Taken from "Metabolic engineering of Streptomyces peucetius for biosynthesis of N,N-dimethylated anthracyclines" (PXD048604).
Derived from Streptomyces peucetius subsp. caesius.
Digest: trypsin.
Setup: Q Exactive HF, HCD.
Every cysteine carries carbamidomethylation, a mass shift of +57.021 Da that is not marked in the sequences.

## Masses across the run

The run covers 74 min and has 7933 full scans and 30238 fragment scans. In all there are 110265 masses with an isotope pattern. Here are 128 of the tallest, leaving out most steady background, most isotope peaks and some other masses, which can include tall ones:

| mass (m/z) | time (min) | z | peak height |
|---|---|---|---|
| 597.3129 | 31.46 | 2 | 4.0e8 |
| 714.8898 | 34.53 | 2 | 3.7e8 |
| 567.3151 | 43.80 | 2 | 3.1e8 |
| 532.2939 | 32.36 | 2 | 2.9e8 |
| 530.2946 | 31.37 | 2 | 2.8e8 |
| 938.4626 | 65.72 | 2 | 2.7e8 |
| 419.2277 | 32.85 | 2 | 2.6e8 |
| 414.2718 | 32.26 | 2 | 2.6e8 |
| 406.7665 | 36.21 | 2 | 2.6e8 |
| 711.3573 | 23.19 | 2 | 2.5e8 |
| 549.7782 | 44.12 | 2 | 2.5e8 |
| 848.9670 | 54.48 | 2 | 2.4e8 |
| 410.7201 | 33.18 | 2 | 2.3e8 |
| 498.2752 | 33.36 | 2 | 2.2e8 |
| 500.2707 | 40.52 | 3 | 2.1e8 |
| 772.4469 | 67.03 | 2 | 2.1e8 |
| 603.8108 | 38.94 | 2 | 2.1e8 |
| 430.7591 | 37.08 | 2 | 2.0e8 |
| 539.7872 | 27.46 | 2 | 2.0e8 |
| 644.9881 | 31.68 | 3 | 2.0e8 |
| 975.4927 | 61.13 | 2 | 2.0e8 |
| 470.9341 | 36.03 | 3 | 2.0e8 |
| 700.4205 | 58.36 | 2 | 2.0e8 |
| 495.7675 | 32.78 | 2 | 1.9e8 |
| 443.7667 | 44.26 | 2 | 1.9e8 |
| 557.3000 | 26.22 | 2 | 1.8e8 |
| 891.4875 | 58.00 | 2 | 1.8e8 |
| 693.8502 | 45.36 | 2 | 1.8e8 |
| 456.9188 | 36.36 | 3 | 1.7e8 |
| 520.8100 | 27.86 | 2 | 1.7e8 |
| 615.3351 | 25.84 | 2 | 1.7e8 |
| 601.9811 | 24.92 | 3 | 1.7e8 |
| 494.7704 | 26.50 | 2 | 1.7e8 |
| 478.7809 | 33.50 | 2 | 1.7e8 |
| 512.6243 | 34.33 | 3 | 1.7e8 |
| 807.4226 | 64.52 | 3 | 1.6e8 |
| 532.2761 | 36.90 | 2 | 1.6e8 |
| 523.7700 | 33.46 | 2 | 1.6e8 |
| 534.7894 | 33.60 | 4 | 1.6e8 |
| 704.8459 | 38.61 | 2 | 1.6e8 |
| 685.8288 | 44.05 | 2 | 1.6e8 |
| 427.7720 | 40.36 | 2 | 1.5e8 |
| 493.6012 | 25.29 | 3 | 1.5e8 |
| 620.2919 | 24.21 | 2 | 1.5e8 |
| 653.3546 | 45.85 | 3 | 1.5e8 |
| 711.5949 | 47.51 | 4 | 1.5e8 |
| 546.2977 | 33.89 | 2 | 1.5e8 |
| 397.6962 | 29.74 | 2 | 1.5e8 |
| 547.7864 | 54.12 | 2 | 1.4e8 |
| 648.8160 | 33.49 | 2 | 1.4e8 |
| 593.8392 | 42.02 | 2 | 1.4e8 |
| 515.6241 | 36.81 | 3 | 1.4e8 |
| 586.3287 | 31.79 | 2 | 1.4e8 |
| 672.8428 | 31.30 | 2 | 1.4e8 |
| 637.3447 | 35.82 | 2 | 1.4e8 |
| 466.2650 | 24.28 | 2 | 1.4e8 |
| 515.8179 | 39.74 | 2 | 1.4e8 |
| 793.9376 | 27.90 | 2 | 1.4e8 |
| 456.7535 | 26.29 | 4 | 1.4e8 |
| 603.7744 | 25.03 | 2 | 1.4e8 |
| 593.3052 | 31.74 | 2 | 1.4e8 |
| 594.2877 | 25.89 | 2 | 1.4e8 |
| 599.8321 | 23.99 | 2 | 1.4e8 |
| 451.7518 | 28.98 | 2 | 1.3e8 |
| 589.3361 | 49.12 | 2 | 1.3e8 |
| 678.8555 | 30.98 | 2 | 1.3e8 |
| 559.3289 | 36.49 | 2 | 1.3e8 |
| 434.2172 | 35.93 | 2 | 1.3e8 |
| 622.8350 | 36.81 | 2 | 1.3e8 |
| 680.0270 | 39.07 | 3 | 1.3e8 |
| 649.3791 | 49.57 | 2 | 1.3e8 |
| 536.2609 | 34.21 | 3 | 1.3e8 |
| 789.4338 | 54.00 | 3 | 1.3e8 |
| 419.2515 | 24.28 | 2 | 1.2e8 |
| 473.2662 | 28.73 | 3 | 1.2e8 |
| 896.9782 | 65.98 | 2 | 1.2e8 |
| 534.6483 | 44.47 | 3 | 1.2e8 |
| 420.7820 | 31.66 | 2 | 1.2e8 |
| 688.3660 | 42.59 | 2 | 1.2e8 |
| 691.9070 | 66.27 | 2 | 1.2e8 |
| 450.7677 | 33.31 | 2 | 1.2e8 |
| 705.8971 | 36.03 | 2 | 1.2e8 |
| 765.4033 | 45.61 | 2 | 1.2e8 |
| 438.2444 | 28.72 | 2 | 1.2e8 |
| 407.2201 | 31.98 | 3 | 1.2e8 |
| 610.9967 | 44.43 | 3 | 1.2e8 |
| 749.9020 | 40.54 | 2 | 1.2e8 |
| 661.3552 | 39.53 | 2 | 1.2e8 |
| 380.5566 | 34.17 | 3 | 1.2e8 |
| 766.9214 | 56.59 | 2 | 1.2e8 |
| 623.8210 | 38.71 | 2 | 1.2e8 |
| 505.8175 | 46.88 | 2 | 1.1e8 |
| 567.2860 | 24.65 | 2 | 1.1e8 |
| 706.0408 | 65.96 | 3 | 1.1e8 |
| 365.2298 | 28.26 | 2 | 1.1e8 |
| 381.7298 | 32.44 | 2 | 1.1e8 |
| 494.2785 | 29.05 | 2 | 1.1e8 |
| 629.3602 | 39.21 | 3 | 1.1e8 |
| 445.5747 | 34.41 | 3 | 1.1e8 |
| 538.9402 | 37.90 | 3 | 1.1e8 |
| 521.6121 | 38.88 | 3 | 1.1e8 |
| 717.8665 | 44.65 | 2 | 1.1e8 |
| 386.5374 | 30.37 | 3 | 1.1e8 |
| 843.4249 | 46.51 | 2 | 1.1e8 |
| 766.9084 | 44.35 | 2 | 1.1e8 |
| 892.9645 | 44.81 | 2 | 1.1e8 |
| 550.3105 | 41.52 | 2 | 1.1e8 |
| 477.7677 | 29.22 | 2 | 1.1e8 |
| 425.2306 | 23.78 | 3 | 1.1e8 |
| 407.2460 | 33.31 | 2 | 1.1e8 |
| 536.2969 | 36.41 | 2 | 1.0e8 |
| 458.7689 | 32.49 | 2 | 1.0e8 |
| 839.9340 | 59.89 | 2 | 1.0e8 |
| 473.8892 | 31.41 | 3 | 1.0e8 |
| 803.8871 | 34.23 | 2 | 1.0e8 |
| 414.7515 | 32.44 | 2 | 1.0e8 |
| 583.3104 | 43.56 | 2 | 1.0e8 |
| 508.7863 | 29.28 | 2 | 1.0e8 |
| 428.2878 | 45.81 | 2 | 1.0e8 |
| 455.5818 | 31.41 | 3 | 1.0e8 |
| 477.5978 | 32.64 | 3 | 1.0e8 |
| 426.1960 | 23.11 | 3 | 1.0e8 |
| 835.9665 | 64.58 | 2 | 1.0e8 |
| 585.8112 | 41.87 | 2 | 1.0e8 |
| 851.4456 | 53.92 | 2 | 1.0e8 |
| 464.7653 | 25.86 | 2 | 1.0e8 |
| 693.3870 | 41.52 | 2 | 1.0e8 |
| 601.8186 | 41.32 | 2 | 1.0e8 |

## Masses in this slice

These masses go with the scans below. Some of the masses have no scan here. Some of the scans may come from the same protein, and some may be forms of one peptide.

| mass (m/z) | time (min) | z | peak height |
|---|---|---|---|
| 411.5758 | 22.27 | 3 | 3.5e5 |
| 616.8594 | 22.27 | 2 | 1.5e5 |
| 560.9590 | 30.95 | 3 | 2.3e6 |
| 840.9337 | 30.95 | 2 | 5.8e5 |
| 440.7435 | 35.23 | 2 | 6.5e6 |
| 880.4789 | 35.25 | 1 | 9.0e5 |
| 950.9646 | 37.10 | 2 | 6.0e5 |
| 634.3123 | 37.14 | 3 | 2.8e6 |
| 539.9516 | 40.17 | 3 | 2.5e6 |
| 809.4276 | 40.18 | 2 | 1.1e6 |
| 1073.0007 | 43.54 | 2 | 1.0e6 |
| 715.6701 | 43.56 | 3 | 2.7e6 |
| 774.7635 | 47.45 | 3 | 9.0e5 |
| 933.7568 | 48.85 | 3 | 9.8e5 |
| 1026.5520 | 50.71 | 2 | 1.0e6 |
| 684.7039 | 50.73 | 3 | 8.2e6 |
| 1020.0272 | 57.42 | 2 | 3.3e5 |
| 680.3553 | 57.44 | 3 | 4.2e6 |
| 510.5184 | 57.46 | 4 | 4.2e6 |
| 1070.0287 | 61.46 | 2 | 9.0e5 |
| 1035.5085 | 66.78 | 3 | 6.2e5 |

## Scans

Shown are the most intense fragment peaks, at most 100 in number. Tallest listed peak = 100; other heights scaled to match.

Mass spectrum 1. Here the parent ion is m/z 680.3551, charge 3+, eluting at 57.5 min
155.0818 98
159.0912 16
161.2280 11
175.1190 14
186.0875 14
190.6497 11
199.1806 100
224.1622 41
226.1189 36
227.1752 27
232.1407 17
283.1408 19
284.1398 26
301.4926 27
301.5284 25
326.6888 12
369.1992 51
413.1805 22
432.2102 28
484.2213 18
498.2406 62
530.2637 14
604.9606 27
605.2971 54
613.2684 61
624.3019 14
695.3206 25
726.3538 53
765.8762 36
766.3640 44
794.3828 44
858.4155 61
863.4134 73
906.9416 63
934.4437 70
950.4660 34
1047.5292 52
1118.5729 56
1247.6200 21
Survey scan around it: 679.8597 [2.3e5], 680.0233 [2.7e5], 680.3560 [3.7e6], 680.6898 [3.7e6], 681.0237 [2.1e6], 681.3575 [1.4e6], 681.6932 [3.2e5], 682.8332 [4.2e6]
Marked peaks: 199.1806 is a2; 155.0818 is internal PG; 863.4134 is y7; 934.4437 is y8; 906.9416 is y17++; 498.2406 is y4; 858.4155 is y16++; 613.2684 is y5; 1118.5729 is y10; 605.2971 is y17+++ iso1; 726.3538 is y6; 1047.5292 is y9; 369.1992 is y3; 794.3828 is y14++; 765.8762 is y13++; 226.1189 is internal PGA; 432.2102 is y7++; 604.9606 is y17+++; 227.1752 is b2; 284.1398 is internal PW; 413.1805 is internal PWE; 1247.6200 is y11; 283.1408 is internal PGAG; 484.2213 is internal PWEA; 232.1407 is y2; 159.0912 is imm. W; 624.3019 is y11++; 186.0875 is internal GAG; 175.1190 is y1
Ranked matches:
1. ILPGAGPWEALAHLDEHGR [99%]

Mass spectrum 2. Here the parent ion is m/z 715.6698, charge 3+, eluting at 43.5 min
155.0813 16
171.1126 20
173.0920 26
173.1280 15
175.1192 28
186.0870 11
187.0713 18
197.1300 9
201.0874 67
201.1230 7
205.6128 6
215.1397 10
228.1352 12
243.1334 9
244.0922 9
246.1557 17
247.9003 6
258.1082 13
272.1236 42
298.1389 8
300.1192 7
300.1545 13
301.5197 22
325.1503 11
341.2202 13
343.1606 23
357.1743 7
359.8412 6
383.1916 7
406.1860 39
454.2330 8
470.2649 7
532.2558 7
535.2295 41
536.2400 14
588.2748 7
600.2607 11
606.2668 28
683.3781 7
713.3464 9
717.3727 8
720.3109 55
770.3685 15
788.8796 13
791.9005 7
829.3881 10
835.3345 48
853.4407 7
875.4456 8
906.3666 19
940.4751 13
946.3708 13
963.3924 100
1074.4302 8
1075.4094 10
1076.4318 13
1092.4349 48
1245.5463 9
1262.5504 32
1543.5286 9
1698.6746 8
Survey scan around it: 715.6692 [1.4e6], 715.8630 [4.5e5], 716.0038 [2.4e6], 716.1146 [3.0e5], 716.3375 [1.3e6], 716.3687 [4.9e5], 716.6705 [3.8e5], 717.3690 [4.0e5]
Marked peaks: 963.3924 is y9; 201.0874 is b2; 720.3109 is y6; 835.3345 is y7; 1092.4349 is y10; 272.1236 is b3; 535.2295 is y4; 406.1860 is y3; 1262.5504 is y12; 606.2668 is y5; 175.1192 is y1; 173.0920 is a2; 343.1606 is b4; 171.1126 is internal LG; 906.3666 is y8; 187.0713 is internal GE; 246.1557 is y2; 770.3685 is b9; 946.3708 is y9-NH3; 258.1082 is internal AGE; 341.2202 is internal LGLG; 940.4751 is b11; 300.1545 is internal GEL; 228.1352 is internal GLG; 600.2607 is b7; 186.0870 is internal NA; 325.1503 is b4-H2O; 1075.4094 is y10-NH3; 215.1397 is internal EL-CO; 713.3464 is b8; 243.1334 is internal EL; 244.0922 is internal GAD; 1074.4302 is y10-H2O; 357.1743 is internal GELG
Ranked matches:
1. AEAAAGELGLGIEGADNAECAR [99%]

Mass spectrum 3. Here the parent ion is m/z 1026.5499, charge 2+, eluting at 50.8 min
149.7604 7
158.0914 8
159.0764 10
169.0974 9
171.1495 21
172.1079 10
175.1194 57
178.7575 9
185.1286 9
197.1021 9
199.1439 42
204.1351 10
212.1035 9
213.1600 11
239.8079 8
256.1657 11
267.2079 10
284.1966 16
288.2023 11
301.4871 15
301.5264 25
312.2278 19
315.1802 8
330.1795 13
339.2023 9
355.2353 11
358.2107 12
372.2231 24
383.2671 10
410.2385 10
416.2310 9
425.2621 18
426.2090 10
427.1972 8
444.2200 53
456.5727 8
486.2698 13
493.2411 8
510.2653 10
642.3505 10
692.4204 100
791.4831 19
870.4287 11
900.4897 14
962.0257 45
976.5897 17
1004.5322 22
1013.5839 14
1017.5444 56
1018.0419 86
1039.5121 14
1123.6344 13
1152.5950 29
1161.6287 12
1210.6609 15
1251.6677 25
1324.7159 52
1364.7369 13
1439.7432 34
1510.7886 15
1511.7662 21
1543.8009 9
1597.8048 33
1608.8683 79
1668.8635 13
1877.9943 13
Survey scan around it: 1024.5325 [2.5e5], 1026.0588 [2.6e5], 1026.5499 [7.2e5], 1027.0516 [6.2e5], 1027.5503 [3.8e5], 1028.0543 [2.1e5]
Marked peaks: 1018.0419 is parent-NH3++; 1608.8683 is y14; 175.1194 is y1; 1017.5444 is parent-H2O++; 444.2200 is b4; 1324.7159 is b12-H2O; 962.0257 is y17++; 1152.5950 is y10; 1251.6677 is y11; 1210.6609 is b11-H2O; 900.4897 is b8; 1013.5839 is b9; 1039.5121 is y9; 1877.9943 is b17; 1364.7369 is y12; 330.1795 is y3-NH3; 358.2107 is internal PFL; 213.1600 is internal LV; 510.2653 is y4; 159.0764 is internal TG; 426.2090 is b4-H2O; 158.0914 is y1-NH3; 427.1972 is b4-NH3; 493.2411 is y4-NH3
Ranked matches:
1. ETGRPFLVLTNNSIYTAR [90%]

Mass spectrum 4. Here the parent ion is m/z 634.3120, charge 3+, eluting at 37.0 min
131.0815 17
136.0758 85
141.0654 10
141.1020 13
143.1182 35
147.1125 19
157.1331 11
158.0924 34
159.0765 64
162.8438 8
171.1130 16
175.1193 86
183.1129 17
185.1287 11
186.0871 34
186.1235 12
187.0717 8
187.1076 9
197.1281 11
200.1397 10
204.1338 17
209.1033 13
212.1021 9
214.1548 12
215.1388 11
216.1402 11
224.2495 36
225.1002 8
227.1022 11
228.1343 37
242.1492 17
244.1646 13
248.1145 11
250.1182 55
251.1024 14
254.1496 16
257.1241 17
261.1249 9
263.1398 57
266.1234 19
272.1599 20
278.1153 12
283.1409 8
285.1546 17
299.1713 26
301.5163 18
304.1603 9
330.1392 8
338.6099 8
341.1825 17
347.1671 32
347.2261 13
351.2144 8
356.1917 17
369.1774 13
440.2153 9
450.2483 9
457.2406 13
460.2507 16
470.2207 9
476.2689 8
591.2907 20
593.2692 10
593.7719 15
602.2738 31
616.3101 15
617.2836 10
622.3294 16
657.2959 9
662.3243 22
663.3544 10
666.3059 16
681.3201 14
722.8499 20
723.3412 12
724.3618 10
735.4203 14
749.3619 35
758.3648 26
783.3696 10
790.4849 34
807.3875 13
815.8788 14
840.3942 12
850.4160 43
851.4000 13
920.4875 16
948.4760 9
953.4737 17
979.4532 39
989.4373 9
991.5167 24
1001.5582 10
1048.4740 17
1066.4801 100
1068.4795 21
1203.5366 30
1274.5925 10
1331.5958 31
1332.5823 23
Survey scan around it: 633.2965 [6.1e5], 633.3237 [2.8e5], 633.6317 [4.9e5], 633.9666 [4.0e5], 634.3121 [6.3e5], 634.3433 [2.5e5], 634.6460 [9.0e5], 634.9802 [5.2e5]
Marked peaks: 1066.4801 is y10; 175.1193 is y1; 159.0765 is b2; 850.4160 is y8; 979.4532 is y9; 228.1343 is internal LN; 749.3619 is y7; 143.1182 is internal GL-CO; 158.0924 is y1-NH3; 186.0871 is internal NA; 347.1671 is y3; 1331.5958 is y13; 602.2738 is y11++; 1203.5366 is y11; 758.3648 is y15++; 299.1713 is internal LNA; 662.3243 is y6; 272.1599 is b3; 722.8499 is y14++; 591.2907 is y5; 266.1234 is internal GAH; 242.1492 is internal AIG; 131.0815 is a2; 1048.4740 is y10-H2O; 356.1917 is internal GLNA; 285.1546 is internal GLN; 460.2507 is y4; 666.3059 is y13++; 254.1496 is b3-H2O; 171.1130 is internal GL; 369.1774 is b4-NH3; 209.1033 is internal AH; 244.1646 is a3; 457.2406 is b5; 185.1287 is internal AI; 157.1331 is internal AI-CO; 200.1397 is internal LN-CO; 141.0654 is b2-H2O; 593.2692 is y11-H2O++; 1274.5925 is y12; 657.2959 is y13-H2O++; 440.2153 is b5-NH3; 225.1002 is internal HS; 330.1392 is y3-NH3
Ranked matches:
1. TGLNAIGAHSETSAMIGDR [99%]

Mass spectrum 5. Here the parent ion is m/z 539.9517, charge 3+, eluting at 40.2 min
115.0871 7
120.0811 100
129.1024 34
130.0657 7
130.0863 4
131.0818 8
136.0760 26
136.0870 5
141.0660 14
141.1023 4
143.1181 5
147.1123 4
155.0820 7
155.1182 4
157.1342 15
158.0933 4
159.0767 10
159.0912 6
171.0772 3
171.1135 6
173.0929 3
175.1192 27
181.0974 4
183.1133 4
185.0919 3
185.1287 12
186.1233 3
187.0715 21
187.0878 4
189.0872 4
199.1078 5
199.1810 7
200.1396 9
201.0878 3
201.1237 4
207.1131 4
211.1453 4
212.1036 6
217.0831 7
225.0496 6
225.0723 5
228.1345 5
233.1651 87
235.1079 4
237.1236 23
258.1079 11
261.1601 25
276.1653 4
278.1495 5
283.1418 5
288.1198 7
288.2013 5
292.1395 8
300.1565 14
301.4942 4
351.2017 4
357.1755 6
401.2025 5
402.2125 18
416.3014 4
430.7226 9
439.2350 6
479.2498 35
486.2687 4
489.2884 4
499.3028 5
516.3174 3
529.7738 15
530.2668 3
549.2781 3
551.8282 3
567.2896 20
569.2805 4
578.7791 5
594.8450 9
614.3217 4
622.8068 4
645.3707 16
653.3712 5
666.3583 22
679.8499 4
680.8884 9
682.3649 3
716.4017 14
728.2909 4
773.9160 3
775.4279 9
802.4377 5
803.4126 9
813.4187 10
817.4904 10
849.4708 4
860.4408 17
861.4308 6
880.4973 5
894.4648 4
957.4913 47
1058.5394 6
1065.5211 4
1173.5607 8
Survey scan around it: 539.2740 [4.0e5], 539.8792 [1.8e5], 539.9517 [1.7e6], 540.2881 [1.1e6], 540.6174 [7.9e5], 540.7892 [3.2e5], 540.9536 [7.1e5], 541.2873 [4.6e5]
Marked peaks: 120.0811 is imm. F; 233.1651 is a2; 957.4913 is y8; 479.2498 is y8++; 175.1192 is y1; 136.0760 is imm. Y; 261.1601 is b2; 666.3583 is y5; 187.0715 is internal AD; 567.2896 is y4; 402.2125 is y6++; 860.4408 is y7; 157.1342 is internal LA-CO; 529.7738 is y9++; 300.1565 is internal LAD; 185.1287 is internal LA; 159.0767 is internal AD-CO; 430.7226 is y7++; 803.4126 is y6; 200.1396 is internal VQ-CO; 292.1395 is internal PGH; 1173.5607 is y10; 155.0820 is internal PG; 288.1198 is internal ADT; 217.0831 is internal DT; 171.1135 is internal TP-CO; 1058.5394 is y9; 439.2350 is y3; 401.2025 is internal LADT; 228.1345 is internal VQ; 578.7791 is y10-NH3++; 199.1078 is internal TP; 181.0974 is internal TP-H2O; 158.0933 is y1-NH3; 189.0872 is internal DT-CO; 276.1653 is y2; 622.8068 is y11++; 549.2781 is y4-H2O
Ranked matches:
1. FILADTPGHVQYTR [99%]

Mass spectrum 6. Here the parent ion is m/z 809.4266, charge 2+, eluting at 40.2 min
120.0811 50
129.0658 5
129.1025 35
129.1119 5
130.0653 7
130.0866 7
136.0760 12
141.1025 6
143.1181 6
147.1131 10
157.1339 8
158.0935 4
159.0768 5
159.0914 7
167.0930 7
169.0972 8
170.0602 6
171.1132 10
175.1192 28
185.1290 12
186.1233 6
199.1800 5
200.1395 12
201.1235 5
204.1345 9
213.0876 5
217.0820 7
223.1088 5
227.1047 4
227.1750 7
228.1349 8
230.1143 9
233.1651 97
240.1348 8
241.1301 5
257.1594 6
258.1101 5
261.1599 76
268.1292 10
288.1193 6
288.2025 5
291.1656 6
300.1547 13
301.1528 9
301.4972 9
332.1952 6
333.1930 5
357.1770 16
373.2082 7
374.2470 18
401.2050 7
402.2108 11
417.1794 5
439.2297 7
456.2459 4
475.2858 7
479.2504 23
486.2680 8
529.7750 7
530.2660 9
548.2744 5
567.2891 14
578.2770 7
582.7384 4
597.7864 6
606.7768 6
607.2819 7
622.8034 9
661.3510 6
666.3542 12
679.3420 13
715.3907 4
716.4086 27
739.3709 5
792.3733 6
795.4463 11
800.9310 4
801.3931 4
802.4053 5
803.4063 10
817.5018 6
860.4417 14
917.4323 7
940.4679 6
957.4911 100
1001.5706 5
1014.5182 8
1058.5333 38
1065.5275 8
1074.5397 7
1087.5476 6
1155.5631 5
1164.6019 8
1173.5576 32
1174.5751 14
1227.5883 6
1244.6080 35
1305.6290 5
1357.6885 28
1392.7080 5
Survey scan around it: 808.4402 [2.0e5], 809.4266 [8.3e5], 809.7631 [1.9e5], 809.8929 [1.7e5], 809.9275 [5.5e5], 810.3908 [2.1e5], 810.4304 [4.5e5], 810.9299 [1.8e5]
The same neutral mass as scan 5, at another charge and at about the same time. Recurring here: that scan's y6, y7, y8, y8++, y9, y9++, y10 and y11++.
Marked peaks: 957.4911 is y8; 233.1651 is a2; 261.1599 is b2; 120.0811 is imm. F; 1058.5333 is y9; 1244.6080 is y11; 1173.5576 is y10; 175.1192 is y1; 1357.6885 is y12; 479.2504 is y8++; 374.2470 is b3; 567.2891 is y4; 860.4417 is y7; 300.1547 is internal LAD; 679.3420 is y12++; 200.1395 is internal VQ-CO; 666.3542 is y5; 185.1290 is internal LA; 136.0760 is imm. Y; 803.4063 is y6; 622.8034 is y11++; 157.1339 is internal LA-CO; 228.1349 is internal VQ; 439.2297 is y3; 578.2770 is y10-H2O++; 217.0820 is internal DT; 529.7750 is y9++; 227.1750 is internal IL; 401.2050 is internal LADT; 288.1193 is internal ADT; 661.3510 is b6; 940.4679 is y8-NH3; 1227.5883 is y11-NH3; 1155.5631 is y10-H2O; 199.1800 is internal IL-CO; 129.1119 is imm. R; 158.0935 is y1-NH3
Ranked matches:
1. FILADTPGHVQYTR [99%]

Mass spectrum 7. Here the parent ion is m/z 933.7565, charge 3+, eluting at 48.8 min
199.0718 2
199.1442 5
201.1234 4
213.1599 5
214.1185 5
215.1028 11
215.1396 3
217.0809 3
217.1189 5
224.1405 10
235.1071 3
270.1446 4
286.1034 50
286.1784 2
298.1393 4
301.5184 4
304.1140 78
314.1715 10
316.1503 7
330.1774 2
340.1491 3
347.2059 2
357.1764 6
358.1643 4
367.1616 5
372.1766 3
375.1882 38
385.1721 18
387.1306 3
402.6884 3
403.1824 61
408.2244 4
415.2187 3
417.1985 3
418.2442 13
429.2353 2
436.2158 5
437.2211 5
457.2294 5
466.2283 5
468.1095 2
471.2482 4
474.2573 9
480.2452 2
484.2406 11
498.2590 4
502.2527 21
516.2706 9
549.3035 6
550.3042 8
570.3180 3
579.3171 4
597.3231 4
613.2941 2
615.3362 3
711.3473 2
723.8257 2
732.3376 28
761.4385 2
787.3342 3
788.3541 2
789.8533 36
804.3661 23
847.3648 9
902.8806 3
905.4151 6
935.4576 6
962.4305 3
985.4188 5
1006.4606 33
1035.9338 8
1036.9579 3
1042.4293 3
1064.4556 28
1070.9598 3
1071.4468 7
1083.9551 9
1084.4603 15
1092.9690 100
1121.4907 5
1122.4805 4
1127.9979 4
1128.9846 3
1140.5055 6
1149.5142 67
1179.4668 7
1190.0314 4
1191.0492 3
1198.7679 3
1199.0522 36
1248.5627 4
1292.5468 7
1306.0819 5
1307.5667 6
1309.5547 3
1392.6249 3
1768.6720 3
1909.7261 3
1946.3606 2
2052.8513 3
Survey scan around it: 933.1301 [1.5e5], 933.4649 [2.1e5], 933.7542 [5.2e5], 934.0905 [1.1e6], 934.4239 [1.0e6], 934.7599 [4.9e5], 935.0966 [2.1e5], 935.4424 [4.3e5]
Marked peaks: 1092.9690 is y19++; 304.1140 is b3; 1149.5142 is y20++; 403.1824 is b4; 286.1034 is b3-H2O; 375.1882 is a4; 789.8533 is y13++; 1199.0522 is y21++; 1006.4606 is y9; 1064.4556 is y18++; 732.3376 is y12++; 804.3661 is y7; 502.2527 is b5; 385.1721 is b4-H2O; 1084.4603 is y19-NH3++; 418.2442 is y4; 215.1028 is internal DV; 484.2406 is b5-H2O; 314.1715 is internal DVV; 474.2573 is a5; 1083.9551 is y19-H2O++; 847.3648 is y14++; 1035.9338 is y17++; 316.1503 is internal TDV; 1307.5667 is y11; 905.4151 is y8; 1140.5055 is y20-H2O++; 1121.4907 is y10; 213.1599 is internal VL; 985.4188 is y16++; 1306.0819 is y23++; 199.1442 is internal VV; 1248.5627 is y22++; 1190.0314 is y21-H2O++; 298.1393 is internal TDV-H2O; 597.3231 is b6-H2O; 615.3362 is b6; 402.6884 is y7++; 2052.8513 is y17-H2O; 787.3342 is y7-NH3; 387.1306 is internal PCE; 415.2187 is internal TDVV; 217.0809 is internal TD; 902.8806 is y15-H2O++; 330.1774 is y3-NH3; 199.0718 is internal TD-H2O; 347.2059 is y3; 723.8257 is y12-NH3++
Ranked matches:
1. STDVVLGGTFEDDRWDTTPCEATAR [99%]

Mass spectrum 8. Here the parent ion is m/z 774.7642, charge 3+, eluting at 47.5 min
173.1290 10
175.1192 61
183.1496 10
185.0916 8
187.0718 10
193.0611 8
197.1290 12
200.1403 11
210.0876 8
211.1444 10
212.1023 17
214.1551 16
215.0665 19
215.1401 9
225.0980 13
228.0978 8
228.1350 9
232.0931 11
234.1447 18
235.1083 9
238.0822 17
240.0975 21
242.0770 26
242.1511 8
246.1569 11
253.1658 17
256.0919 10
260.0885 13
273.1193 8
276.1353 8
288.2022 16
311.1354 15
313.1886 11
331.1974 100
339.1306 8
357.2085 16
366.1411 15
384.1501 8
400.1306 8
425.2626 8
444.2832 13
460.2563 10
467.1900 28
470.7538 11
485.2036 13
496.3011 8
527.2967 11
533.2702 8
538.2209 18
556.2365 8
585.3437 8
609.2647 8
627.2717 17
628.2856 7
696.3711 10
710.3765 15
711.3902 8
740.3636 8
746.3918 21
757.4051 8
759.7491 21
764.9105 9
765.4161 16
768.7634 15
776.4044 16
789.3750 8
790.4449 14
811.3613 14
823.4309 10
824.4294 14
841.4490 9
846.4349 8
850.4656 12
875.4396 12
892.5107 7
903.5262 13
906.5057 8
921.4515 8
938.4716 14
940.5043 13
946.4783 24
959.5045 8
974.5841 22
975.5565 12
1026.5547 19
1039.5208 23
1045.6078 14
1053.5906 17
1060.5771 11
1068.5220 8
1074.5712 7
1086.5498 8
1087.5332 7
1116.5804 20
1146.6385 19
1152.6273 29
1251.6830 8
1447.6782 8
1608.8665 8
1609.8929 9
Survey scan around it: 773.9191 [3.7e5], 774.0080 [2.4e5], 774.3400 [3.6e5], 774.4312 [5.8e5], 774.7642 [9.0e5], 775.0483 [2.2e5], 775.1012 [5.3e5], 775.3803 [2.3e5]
Marked peaks: 175.1192 is y1; 1039.5208 is y9; 1026.5547 is y18++; 253.1658 is b2-NH3; 1053.5906 is b9-NH3; 357.2085 is b6++; 768.7634 is parent-NH3+++; 710.3765 is y6; 824.4294 is y7; 938.4716 is y8; 940.5043 is b8-NH3; 246.1569 is y2; 527.2967 is b9-NH3++; 470.7538 is b8-NH3++; 696.3711 is b6-NH3; 841.4490 is b15-NH3++; 1251.6830 is y11; 906.5057 is b16++; 921.4515 is y8-NH3; 585.3437 is b10++; 1608.8665 is y14
Ranked matches:
1. LRETGRPFLVLTNNSIYTAR selected as M+1 [99%]

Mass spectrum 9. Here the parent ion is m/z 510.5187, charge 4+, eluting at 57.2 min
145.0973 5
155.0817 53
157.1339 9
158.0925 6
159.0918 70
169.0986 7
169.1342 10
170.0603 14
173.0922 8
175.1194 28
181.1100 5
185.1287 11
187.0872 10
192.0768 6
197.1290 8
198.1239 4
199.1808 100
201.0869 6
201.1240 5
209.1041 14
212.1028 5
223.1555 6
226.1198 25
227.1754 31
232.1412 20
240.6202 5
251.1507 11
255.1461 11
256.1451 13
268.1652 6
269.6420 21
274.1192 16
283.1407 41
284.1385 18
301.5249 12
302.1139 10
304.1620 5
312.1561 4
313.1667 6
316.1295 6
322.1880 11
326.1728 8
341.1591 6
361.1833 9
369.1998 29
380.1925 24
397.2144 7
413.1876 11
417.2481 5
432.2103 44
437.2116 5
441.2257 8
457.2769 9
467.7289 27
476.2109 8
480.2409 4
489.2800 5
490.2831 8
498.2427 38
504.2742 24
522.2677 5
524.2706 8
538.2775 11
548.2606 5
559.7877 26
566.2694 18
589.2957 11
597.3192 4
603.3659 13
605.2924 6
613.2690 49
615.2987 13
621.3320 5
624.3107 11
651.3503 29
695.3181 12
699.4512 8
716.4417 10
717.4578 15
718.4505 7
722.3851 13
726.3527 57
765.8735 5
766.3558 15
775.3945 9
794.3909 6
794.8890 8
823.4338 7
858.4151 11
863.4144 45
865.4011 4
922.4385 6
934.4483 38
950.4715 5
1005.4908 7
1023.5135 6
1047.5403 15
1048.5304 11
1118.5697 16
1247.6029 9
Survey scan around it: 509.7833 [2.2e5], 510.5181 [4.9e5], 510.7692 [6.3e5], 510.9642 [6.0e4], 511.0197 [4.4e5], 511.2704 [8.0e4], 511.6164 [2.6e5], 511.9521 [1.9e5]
The same neutral mass as scan 1, at another charge and at about the same time. Recurring here: that scan's y8, y9, y10, y11, y11++, y13++, y14++ and y16++.
Marked peaks: 199.1808 is a2; 159.0918 is imm. W; 726.3527 is y6; 155.0817 is internal PG; 613.2690 is y5; 863.4144 is y7; 432.2103 is y7++; 283.1407 is internal PGAG; 498.2427 is y4; 934.4483 is y8; 227.1754 is b2; 369.1998 is y3; 175.1194 is y1; 467.7289 is y8++; 559.7877 is y10++; 226.1198 is internal PGA; 380.1925 is internal PGAGP; 232.1412 is y2; 566.2694 is internal PGAGPW; 284.1385 is internal PW; 1118.5697 is y10; 1047.5403 is y9; 209.1041 is internal AH; 256.1451 is internal PW-CO; 615.2987 is y11-H2O++; 624.3107 is y11++; 322.1880 is internal LAH; 858.4151 is y16++; 185.1287 is internal AL; 251.1507 is internal HL; 157.1339 is internal AL-CO; 1247.6029 is y11; 794.8890 is y14++ iso1; 524.2706 is y9++; 173.0922 is internal EA-CO; 341.1591 is internal GPW; 223.1555 is internal HL-CO; 794.3909 is y14++; 158.0925 is y1-NH3; 201.0869 is internal EA; 316.1295 is internal WE; 268.1652 is internal LPG; 765.8735 is y13++; 181.1100 is internal AH-CO; 240.6202 is y4-H2O++; 437.2116 is internal AHLD; 312.1561 is y8+++
Ranked matches:
1. ILPGAGPWEALAHLDEHGR [99%]

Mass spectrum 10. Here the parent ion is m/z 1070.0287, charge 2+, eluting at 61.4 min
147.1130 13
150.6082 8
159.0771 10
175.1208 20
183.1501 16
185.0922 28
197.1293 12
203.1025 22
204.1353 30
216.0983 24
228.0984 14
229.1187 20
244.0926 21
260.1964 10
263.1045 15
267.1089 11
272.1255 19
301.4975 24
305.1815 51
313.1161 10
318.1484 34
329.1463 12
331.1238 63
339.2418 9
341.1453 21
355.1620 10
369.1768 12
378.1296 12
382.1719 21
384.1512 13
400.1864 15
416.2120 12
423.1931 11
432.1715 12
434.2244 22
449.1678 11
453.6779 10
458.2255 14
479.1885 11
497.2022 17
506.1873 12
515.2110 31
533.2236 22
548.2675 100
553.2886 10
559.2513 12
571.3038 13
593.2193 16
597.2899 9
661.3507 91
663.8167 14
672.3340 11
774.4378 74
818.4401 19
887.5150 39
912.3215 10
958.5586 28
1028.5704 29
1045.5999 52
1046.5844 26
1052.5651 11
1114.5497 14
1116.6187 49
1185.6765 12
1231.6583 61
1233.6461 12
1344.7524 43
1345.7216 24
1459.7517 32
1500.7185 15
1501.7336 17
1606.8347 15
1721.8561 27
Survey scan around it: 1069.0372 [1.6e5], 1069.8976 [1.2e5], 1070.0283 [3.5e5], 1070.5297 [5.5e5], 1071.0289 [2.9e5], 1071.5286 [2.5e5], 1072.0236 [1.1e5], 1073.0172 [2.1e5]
Marked peaks: 548.2675 is y5; 661.3507 is y6; 774.4378 is y7; 331.1238 is internal SGAD; 1231.6583 is y12; 1045.5999 is y10; 305.1815 is y3; 1116.6187 is y11; 1344.7524 is y13; 887.5150 is y8; 1459.7517 is y14; 515.2110 is b6-H2O; 204.1353 is y2; 1028.5704 is y10-NH3; 185.0922 is b2-H2O; 958.5586 is y9; 1721.8561 is y16; 216.0983 is internal SGA; 434.2244 is y4; 533.2236 is b6; 203.1025 is b2; 244.0926 is internal NE; 229.1187 is internal DL; 272.1255 is b3-H2O; 263.1045 is internal DF; 1606.8347 is y15; 400.1864 is b5-H2O; 458.2255 is internal LNET; 147.1130 is y1; 329.1463 is b4-H2O; 416.2120 is y4-H2O; 378.1296 is internal DFD; 449.1678 is internal ADFD; 159.0771 is internal AS
Ranked matches:
1. TTSGADFDLDASALLLNETGK [99%]

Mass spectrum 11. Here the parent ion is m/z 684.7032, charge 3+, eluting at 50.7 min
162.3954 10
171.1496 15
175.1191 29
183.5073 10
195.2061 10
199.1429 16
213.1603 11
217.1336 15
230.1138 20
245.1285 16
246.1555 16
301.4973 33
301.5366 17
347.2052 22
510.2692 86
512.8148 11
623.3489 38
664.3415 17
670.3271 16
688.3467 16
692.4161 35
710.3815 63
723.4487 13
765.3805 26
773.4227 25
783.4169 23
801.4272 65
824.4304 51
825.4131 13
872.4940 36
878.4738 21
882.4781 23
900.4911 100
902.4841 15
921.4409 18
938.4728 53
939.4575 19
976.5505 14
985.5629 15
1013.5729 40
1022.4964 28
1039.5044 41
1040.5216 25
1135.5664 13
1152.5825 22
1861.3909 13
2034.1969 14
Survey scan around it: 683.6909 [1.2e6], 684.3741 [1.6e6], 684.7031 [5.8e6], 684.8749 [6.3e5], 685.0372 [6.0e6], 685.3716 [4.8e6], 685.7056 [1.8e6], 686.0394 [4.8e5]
The same neutral mass as scan 3, at another charge and at about the same time. Shared peaks include that scan's b8, b9, y1, y4, y9 and y10.
Marked peaks: 900.4911 is b8; 510.2692 is y4; 801.4272 is b7; 710.3815 is y6; 938.4728 is y8; 824.4304 is y7; 1039.5044 is y9; 1013.5729 is b9; 623.3489 is y5; 872.4940 is a8; 175.1191 is y1; 1022.4964 is y9-NH3; 783.4169 is b7-H2O; 882.4781 is b8-H2O; 1152.5825 is y10; 347.2052 is y3; 921.4409 is y8-NH3; 246.1555 is y2; 688.3467 is b6; 670.3271 is b6-H2O; 245.1285 is internal PF; 217.1336 is internal PF-CO; 902.4841 is y16-H2O++; 1135.5664 is y10-NH3; 213.1603 is internal LV
Ranked matches:
1. ETGRPFLVLTNNSIYTAR [99%]

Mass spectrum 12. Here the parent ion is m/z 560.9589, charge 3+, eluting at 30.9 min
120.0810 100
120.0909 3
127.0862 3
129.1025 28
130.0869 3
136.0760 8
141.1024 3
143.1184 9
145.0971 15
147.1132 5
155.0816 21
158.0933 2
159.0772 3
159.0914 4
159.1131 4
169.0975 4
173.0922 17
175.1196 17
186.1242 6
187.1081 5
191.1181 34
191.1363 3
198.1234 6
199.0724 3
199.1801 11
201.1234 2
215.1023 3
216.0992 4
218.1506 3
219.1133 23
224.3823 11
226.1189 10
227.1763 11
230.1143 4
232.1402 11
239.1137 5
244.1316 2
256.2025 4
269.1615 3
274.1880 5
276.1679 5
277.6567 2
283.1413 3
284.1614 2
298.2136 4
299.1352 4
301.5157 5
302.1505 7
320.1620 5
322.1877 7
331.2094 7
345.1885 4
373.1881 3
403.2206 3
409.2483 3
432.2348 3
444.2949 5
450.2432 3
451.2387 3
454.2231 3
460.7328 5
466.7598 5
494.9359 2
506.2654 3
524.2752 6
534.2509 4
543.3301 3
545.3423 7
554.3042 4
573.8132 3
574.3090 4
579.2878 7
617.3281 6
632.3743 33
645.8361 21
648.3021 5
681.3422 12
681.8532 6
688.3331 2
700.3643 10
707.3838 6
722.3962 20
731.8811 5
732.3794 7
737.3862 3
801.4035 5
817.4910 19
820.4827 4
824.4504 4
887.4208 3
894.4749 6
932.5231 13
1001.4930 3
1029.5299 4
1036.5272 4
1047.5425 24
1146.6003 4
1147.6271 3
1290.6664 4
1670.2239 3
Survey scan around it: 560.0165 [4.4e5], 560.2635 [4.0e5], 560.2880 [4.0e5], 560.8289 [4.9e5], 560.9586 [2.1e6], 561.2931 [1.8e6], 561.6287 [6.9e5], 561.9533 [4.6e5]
Marked peaks: 120.0810 is imm. F; 191.1181 is a2; 632.3743 is y6; 1047.5425 is y10; 219.1133 is b2; 645.8361 is y13++; 155.0816 is internal AT-H2O; 817.4910 is y8; 173.0922 is internal AT; 175.1196 is y1; 145.0971 is internal AT-CO; 932.5231 is y9; 232.1402 is y2; 226.1189 is internal ATA-H2O; 732.3794 is y15++ iso1; 545.3423 is y5; 302.1505 is b3-H2O; 331.2094 is y3; 617.3281 is y12++; 186.1242 is internal GK; 524.2752 is y10++; 731.8811 is y15++; 187.1081 is internal SV; 466.7598 is y9++; 444.2949 is y4; 320.1620 is b3; 1146.6003 is y11; 216.0992 is internal AGS; 159.1131 is internal SV-CO; 1029.5299 is y10-H2O; 169.0975 is internal SV-H2O; 1290.6664 is y13; 230.1143 is internal TAG; 573.8132 is y11++; 409.2483 is y8++; 215.1023 is internal VD; 373.1881 is b4-H2O; 244.1316 is internal ATA; 158.0933 is y1-NH3
Ranked matches:
1. FATAGSVDDGKSTLVGR [99%]

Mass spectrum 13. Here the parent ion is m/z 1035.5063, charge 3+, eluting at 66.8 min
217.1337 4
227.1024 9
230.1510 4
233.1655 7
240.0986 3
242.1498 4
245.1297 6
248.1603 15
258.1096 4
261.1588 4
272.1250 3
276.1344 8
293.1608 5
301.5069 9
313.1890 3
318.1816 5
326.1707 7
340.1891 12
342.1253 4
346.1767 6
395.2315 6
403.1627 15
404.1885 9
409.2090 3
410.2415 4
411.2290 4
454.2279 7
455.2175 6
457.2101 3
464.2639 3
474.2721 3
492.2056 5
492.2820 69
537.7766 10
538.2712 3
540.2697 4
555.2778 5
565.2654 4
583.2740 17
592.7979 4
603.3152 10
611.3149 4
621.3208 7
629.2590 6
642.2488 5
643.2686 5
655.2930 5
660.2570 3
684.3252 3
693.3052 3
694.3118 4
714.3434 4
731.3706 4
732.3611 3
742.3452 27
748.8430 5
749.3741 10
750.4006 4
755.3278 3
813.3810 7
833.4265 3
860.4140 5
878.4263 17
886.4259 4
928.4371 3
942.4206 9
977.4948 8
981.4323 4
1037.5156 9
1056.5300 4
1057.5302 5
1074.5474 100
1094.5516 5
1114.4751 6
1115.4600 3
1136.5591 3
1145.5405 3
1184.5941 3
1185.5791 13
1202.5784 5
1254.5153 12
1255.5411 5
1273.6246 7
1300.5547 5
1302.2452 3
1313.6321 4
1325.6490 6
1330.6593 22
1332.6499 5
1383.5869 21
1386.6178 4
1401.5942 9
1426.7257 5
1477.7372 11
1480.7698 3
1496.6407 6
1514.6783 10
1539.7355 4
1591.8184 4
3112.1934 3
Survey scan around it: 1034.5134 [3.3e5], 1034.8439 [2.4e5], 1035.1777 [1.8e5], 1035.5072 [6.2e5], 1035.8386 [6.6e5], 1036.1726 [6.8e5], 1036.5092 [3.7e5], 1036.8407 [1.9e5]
Marked peaks: 1074.5474 is y9; 492.2820 is y4; 742.3452 is b7; 1330.6593 is y12; 1383.5869 is b13-H2O; 878.4263 is y7; 583.2740 is internal PVEQE; 403.1627 is b4; 248.1603 is y2; 1185.5791 is y10-NH3; 340.1891 is internal PEI; 1477.7372 is y13; 1514.6783 is b14; 537.7766 is y9++; 749.3741 is y6; 603.3152 is y5-H2O; 1401.5942 is b13; 942.4206 is b9; 227.1024 is internal PE; 276.1344 is internal FGA; 977.4948 is y8; 621.3208 is y5; 326.1707 is internal PVE; 454.2279 is internal QPVE; 1273.6246 is y11; 813.3810 is b8; 233.1655 is internal LF-CO; 346.1767 is internal PFT; 1114.4751 is b11; 245.1297 is internal PF; 629.2590 is b6; 395.2315 is y3; 318.1816 is internal LFG; 655.2930 is internal PEIAEN[Deamidated]; 1057.5302 is y9-NH3; 1300.5547 is b12; 860.4140 is y7-H2O; 592.7979 is y10-H2O++; 540.2697 is internal PEIAE; 217.1337 is internal PF-CO; 261.1588 is internal LF; 714.3434 is a7; 258.1096 is internal EQ; 230.1510 is y2-H2O; 1056.5300 is y9-H2O; 1313.6321 is y12-NH3; 731.3706 is y6-H2O; 732.3611 is y6-NH3; 240.0986 is internal EQ-H2O; 1184.5941 is y10-H2O; 272.1250 is internal GVD; 474.2721 is y4-H2O
Ranked matches:
1. MGVDPEIAEN[Deamidated]GWTLLFGAQPVEQEPFTK [95%]

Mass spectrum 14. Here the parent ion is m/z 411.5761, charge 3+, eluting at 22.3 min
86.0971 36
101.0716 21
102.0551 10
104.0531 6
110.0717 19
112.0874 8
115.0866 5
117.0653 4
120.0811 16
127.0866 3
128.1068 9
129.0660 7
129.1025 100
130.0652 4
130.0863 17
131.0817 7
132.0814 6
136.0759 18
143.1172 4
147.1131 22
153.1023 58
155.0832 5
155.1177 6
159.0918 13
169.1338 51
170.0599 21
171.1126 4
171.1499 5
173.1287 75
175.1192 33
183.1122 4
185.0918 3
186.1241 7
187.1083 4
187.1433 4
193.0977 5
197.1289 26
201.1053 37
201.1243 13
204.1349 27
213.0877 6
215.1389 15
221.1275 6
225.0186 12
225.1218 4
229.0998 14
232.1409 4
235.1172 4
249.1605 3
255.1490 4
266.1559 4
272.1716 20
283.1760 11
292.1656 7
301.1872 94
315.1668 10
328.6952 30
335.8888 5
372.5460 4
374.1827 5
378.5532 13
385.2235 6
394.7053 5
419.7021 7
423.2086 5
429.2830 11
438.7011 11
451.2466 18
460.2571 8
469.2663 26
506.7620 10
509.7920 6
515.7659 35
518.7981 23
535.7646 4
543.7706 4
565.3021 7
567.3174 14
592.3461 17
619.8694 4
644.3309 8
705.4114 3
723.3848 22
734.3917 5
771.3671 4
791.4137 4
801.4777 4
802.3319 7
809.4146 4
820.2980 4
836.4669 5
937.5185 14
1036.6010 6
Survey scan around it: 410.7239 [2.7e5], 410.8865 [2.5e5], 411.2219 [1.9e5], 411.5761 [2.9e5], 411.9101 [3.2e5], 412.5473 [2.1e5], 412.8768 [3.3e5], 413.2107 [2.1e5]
Marked peaks: 129.1025 is y1-H2O; 169.1338 is a2; 86.0971 is imm. L/I; 204.1349 is y2; 197.1289 is b2; 469.2663 is y8++; 518.7981 is y9++; 147.1131 is y1; 723.3848 is y6; 110.0717 is imm. H; 130.0863 is y1-NH3; 937.5185 is y8; 567.3174 is y10++; 378.5532 is y10+++; 315.1668 is y3-H2O; 102.0551 is imm. E; 112.0874 is imm. R-NH3; 460.2571 is y8-H2O++; 186.1241 is y2-H2O; 1036.6010 is y9; 509.7920 is y9-H2O++; 836.4669 is y7; 187.1083 is y2-NH3
Ranked matches:
1. VPVTLRPHEGK [99%]

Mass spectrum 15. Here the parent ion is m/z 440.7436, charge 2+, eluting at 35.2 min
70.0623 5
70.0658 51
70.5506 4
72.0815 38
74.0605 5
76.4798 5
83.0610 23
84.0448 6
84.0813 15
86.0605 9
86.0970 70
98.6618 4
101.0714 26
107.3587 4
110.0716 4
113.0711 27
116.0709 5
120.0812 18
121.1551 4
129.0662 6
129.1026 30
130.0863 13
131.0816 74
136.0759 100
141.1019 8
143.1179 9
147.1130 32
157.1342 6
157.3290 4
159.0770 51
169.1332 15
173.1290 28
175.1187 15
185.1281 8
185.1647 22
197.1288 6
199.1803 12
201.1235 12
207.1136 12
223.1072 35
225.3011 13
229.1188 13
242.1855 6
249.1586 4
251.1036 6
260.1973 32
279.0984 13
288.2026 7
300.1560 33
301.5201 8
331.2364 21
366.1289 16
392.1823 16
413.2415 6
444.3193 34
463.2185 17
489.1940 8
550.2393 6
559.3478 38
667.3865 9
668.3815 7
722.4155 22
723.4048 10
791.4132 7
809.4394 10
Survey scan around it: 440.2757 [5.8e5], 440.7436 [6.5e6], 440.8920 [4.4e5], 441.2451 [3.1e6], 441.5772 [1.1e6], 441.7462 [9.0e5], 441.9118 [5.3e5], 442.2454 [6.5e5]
Marked peaks: 136.0759 is imm. Y; 131.0816 is a2; 86.0970 is imm. L/I; 159.0770 is b2; 559.3478 is y5; 223.1072 is internal SY-CO; 444.3193 is y4; 300.1560 is internal DLA; 147.1130 is y1; 260.1973 is y2; 129.1026 is y1-H2O; 722.4155 is y6; 331.2364 is y3; 463.2185 is internal YDLA; 392.1823 is internal YDL; 366.1289 is internal SYD; 84.0813 is imm. K-NH3; 279.0984 is internal YD; 130.0863 is y1-NH3; 229.1188 is internal DL; 201.1235 is internal DL-CO; 809.4394 is y7; 185.1281 is internal LA; 413.2415 is internal DLAL; 157.1342 is internal LA-CO; 251.1036 is internal SY; 242.1855 is y2-H2O
Ranked matches:
1. ASYDLALK [99%]

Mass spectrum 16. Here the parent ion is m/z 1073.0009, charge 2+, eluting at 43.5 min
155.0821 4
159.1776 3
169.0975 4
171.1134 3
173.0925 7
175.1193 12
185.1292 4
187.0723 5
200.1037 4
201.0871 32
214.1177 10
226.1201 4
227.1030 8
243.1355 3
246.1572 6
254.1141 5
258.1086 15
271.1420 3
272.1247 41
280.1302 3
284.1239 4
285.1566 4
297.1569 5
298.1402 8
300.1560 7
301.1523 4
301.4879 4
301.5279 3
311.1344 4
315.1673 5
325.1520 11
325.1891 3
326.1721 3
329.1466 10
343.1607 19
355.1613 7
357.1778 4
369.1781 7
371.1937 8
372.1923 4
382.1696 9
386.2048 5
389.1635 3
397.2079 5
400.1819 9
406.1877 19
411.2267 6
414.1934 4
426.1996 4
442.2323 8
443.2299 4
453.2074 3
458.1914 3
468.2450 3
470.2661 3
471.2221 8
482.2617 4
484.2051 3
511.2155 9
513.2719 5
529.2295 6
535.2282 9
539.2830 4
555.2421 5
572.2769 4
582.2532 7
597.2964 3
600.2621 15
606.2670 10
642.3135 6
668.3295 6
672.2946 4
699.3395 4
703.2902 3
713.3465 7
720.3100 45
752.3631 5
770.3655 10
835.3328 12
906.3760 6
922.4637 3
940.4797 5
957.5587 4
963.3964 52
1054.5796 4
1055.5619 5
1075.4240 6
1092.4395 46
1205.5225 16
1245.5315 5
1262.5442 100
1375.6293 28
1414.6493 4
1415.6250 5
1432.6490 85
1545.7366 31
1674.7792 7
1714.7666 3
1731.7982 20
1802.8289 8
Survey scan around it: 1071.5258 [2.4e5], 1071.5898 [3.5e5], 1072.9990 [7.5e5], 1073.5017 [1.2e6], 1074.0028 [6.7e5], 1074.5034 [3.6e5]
Same neutral mass as scan 2, in a different charge state and at about the same time. The peaks in common include scan 2's y4, y5, y6, y7, y8, y9, y10 and y12.
Marked peaks: 1262.5442 is y12; 1432.6490 is y14; 963.3964 is y9; 1092.4395 is y10; 720.3100 is y6; 272.1247 is b3; 201.0871 is b2; 1545.7366 is y15; 1375.6293 is y13; 1731.7982 is y17; 406.1877 is y3; 343.1607 is b4; 1205.5225 is y11; 258.1086 is internal AGE; 600.2621 is b7; 835.3328 is y7; 175.1193 is y1; 325.1520 is b4-H2O; 329.1466 is internal AAGE; 770.3655 is b9; 606.2670 is y5; 214.1177 is internal AAA; 535.2282 is y4; 371.1937 is internal AGEL; 471.2221 is b6; 1802.8289 is y18; 300.1560 is internal GEL; 582.2532 is b7-H2O; 1674.7792 is y16; 713.3465 is b8; 173.0925 is a2; 906.3760 is y8; 246.1572 is y2; 1415.6250 is y14-NH3; 187.0723 is internal GE; 752.3631 is b9-H2O; 940.4797 is b11; 254.1141 is b3-H2O; 315.1673 is a4; 200.1037 is internal AAG; 357.1778 is internal GELG; 1414.6493 is y14-H2O; 271.1420 is internal AAAG; 1714.7666 is y17-NH3; 171.1134 is internal LG; 453.2074 is b6-H2O; 922.4637 is b11-H2O; 389.1635 is y3-NH3; 703.2902 is y6-NH3; 243.1355 is internal EL
Ranked matches:
1. AEAAAGELGLGIEGADNAECAR [99%]

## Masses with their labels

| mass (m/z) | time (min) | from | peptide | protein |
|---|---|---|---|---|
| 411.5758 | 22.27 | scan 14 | VPVTLRPHEGK | - |
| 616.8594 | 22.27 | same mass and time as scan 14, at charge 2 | VPVTLRPHEGK | - |
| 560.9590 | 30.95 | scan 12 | FATAGSVDDGKSTLVGR | sulfate adenylyltransferase (A0ABY6IEA2) |
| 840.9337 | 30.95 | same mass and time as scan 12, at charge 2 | FATAGSVDDGKSTLVGR | sulfate adenylyltransferase (A0ABY6IEA2) |
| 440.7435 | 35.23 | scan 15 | ASYDLALK | - |
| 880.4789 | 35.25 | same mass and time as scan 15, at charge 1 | ASYDLALK | - |
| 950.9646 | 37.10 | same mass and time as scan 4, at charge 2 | TGLNAIGAHSETSAMIGDR | HAD-IIA family hydrolase (A0ABY6I5M6) |
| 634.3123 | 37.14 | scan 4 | TGLNAIGAHSETSAMIGDR | HAD-IIA family hydrolase (A0ABY6I5M6) |
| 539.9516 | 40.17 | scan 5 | FILADTPGHVQYTR | sulfate adenylyltransferase (A0ABY6IEA2) |
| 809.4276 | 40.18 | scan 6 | FILADTPGHVQYTR | sulfate adenylyltransferase (A0ABY6IEA2) |
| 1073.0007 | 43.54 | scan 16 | AEAAAGELGLGIEGADNAECAR | - |
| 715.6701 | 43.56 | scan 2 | AEAAAGELGLGIEGADNAECAR | - |
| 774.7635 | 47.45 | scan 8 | LRETGRPFLVLTNNSIYTAR selected as M+1 | HAD-IIA family hydrolase (A0ABY6I5M6) |
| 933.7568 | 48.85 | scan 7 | STDVVLGGTFEDDRWDTTPCEATAR | - |
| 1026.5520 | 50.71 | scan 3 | ETGRPFLVLTNNSIYTAR | HAD-IIA family hydrolase (A0ABY6I5M6) |
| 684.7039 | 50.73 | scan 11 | ETGRPFLVLTNNSIYTAR | HAD-IIA family hydrolase (A0ABY6I5M6) |
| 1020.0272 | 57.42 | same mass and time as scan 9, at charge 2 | ILPGAGPWEALAHLDEHGR | - |
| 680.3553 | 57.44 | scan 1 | ILPGAGPWEALAHLDEHGR | - |
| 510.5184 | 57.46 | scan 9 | ILPGAGPWEALAHLDEHGR | - |
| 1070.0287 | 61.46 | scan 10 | TTSGADFDLDASALLLNETGK | TerD family protein (A0ABY6I3U0) |
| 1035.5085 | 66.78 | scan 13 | MGVDPEIAEN[Deamidated]GWTLLFGAQPVEQEPFTK | - |

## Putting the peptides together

- Scans 3, 4, 8 and 11: 3 peptides of HAD-IIA family hydrolase (OGH68_12920, A0ABY6I5M6). These scans cover residues 35-54 and 192-210 of its 259 residues.
- Scans 5, 6 and 12: 2 peptides of sulfate adenylyltransferase (OGH68_29610, A0ABY6IEA2). These scans cover residues 20-36 and 97-110 of its 449 residues.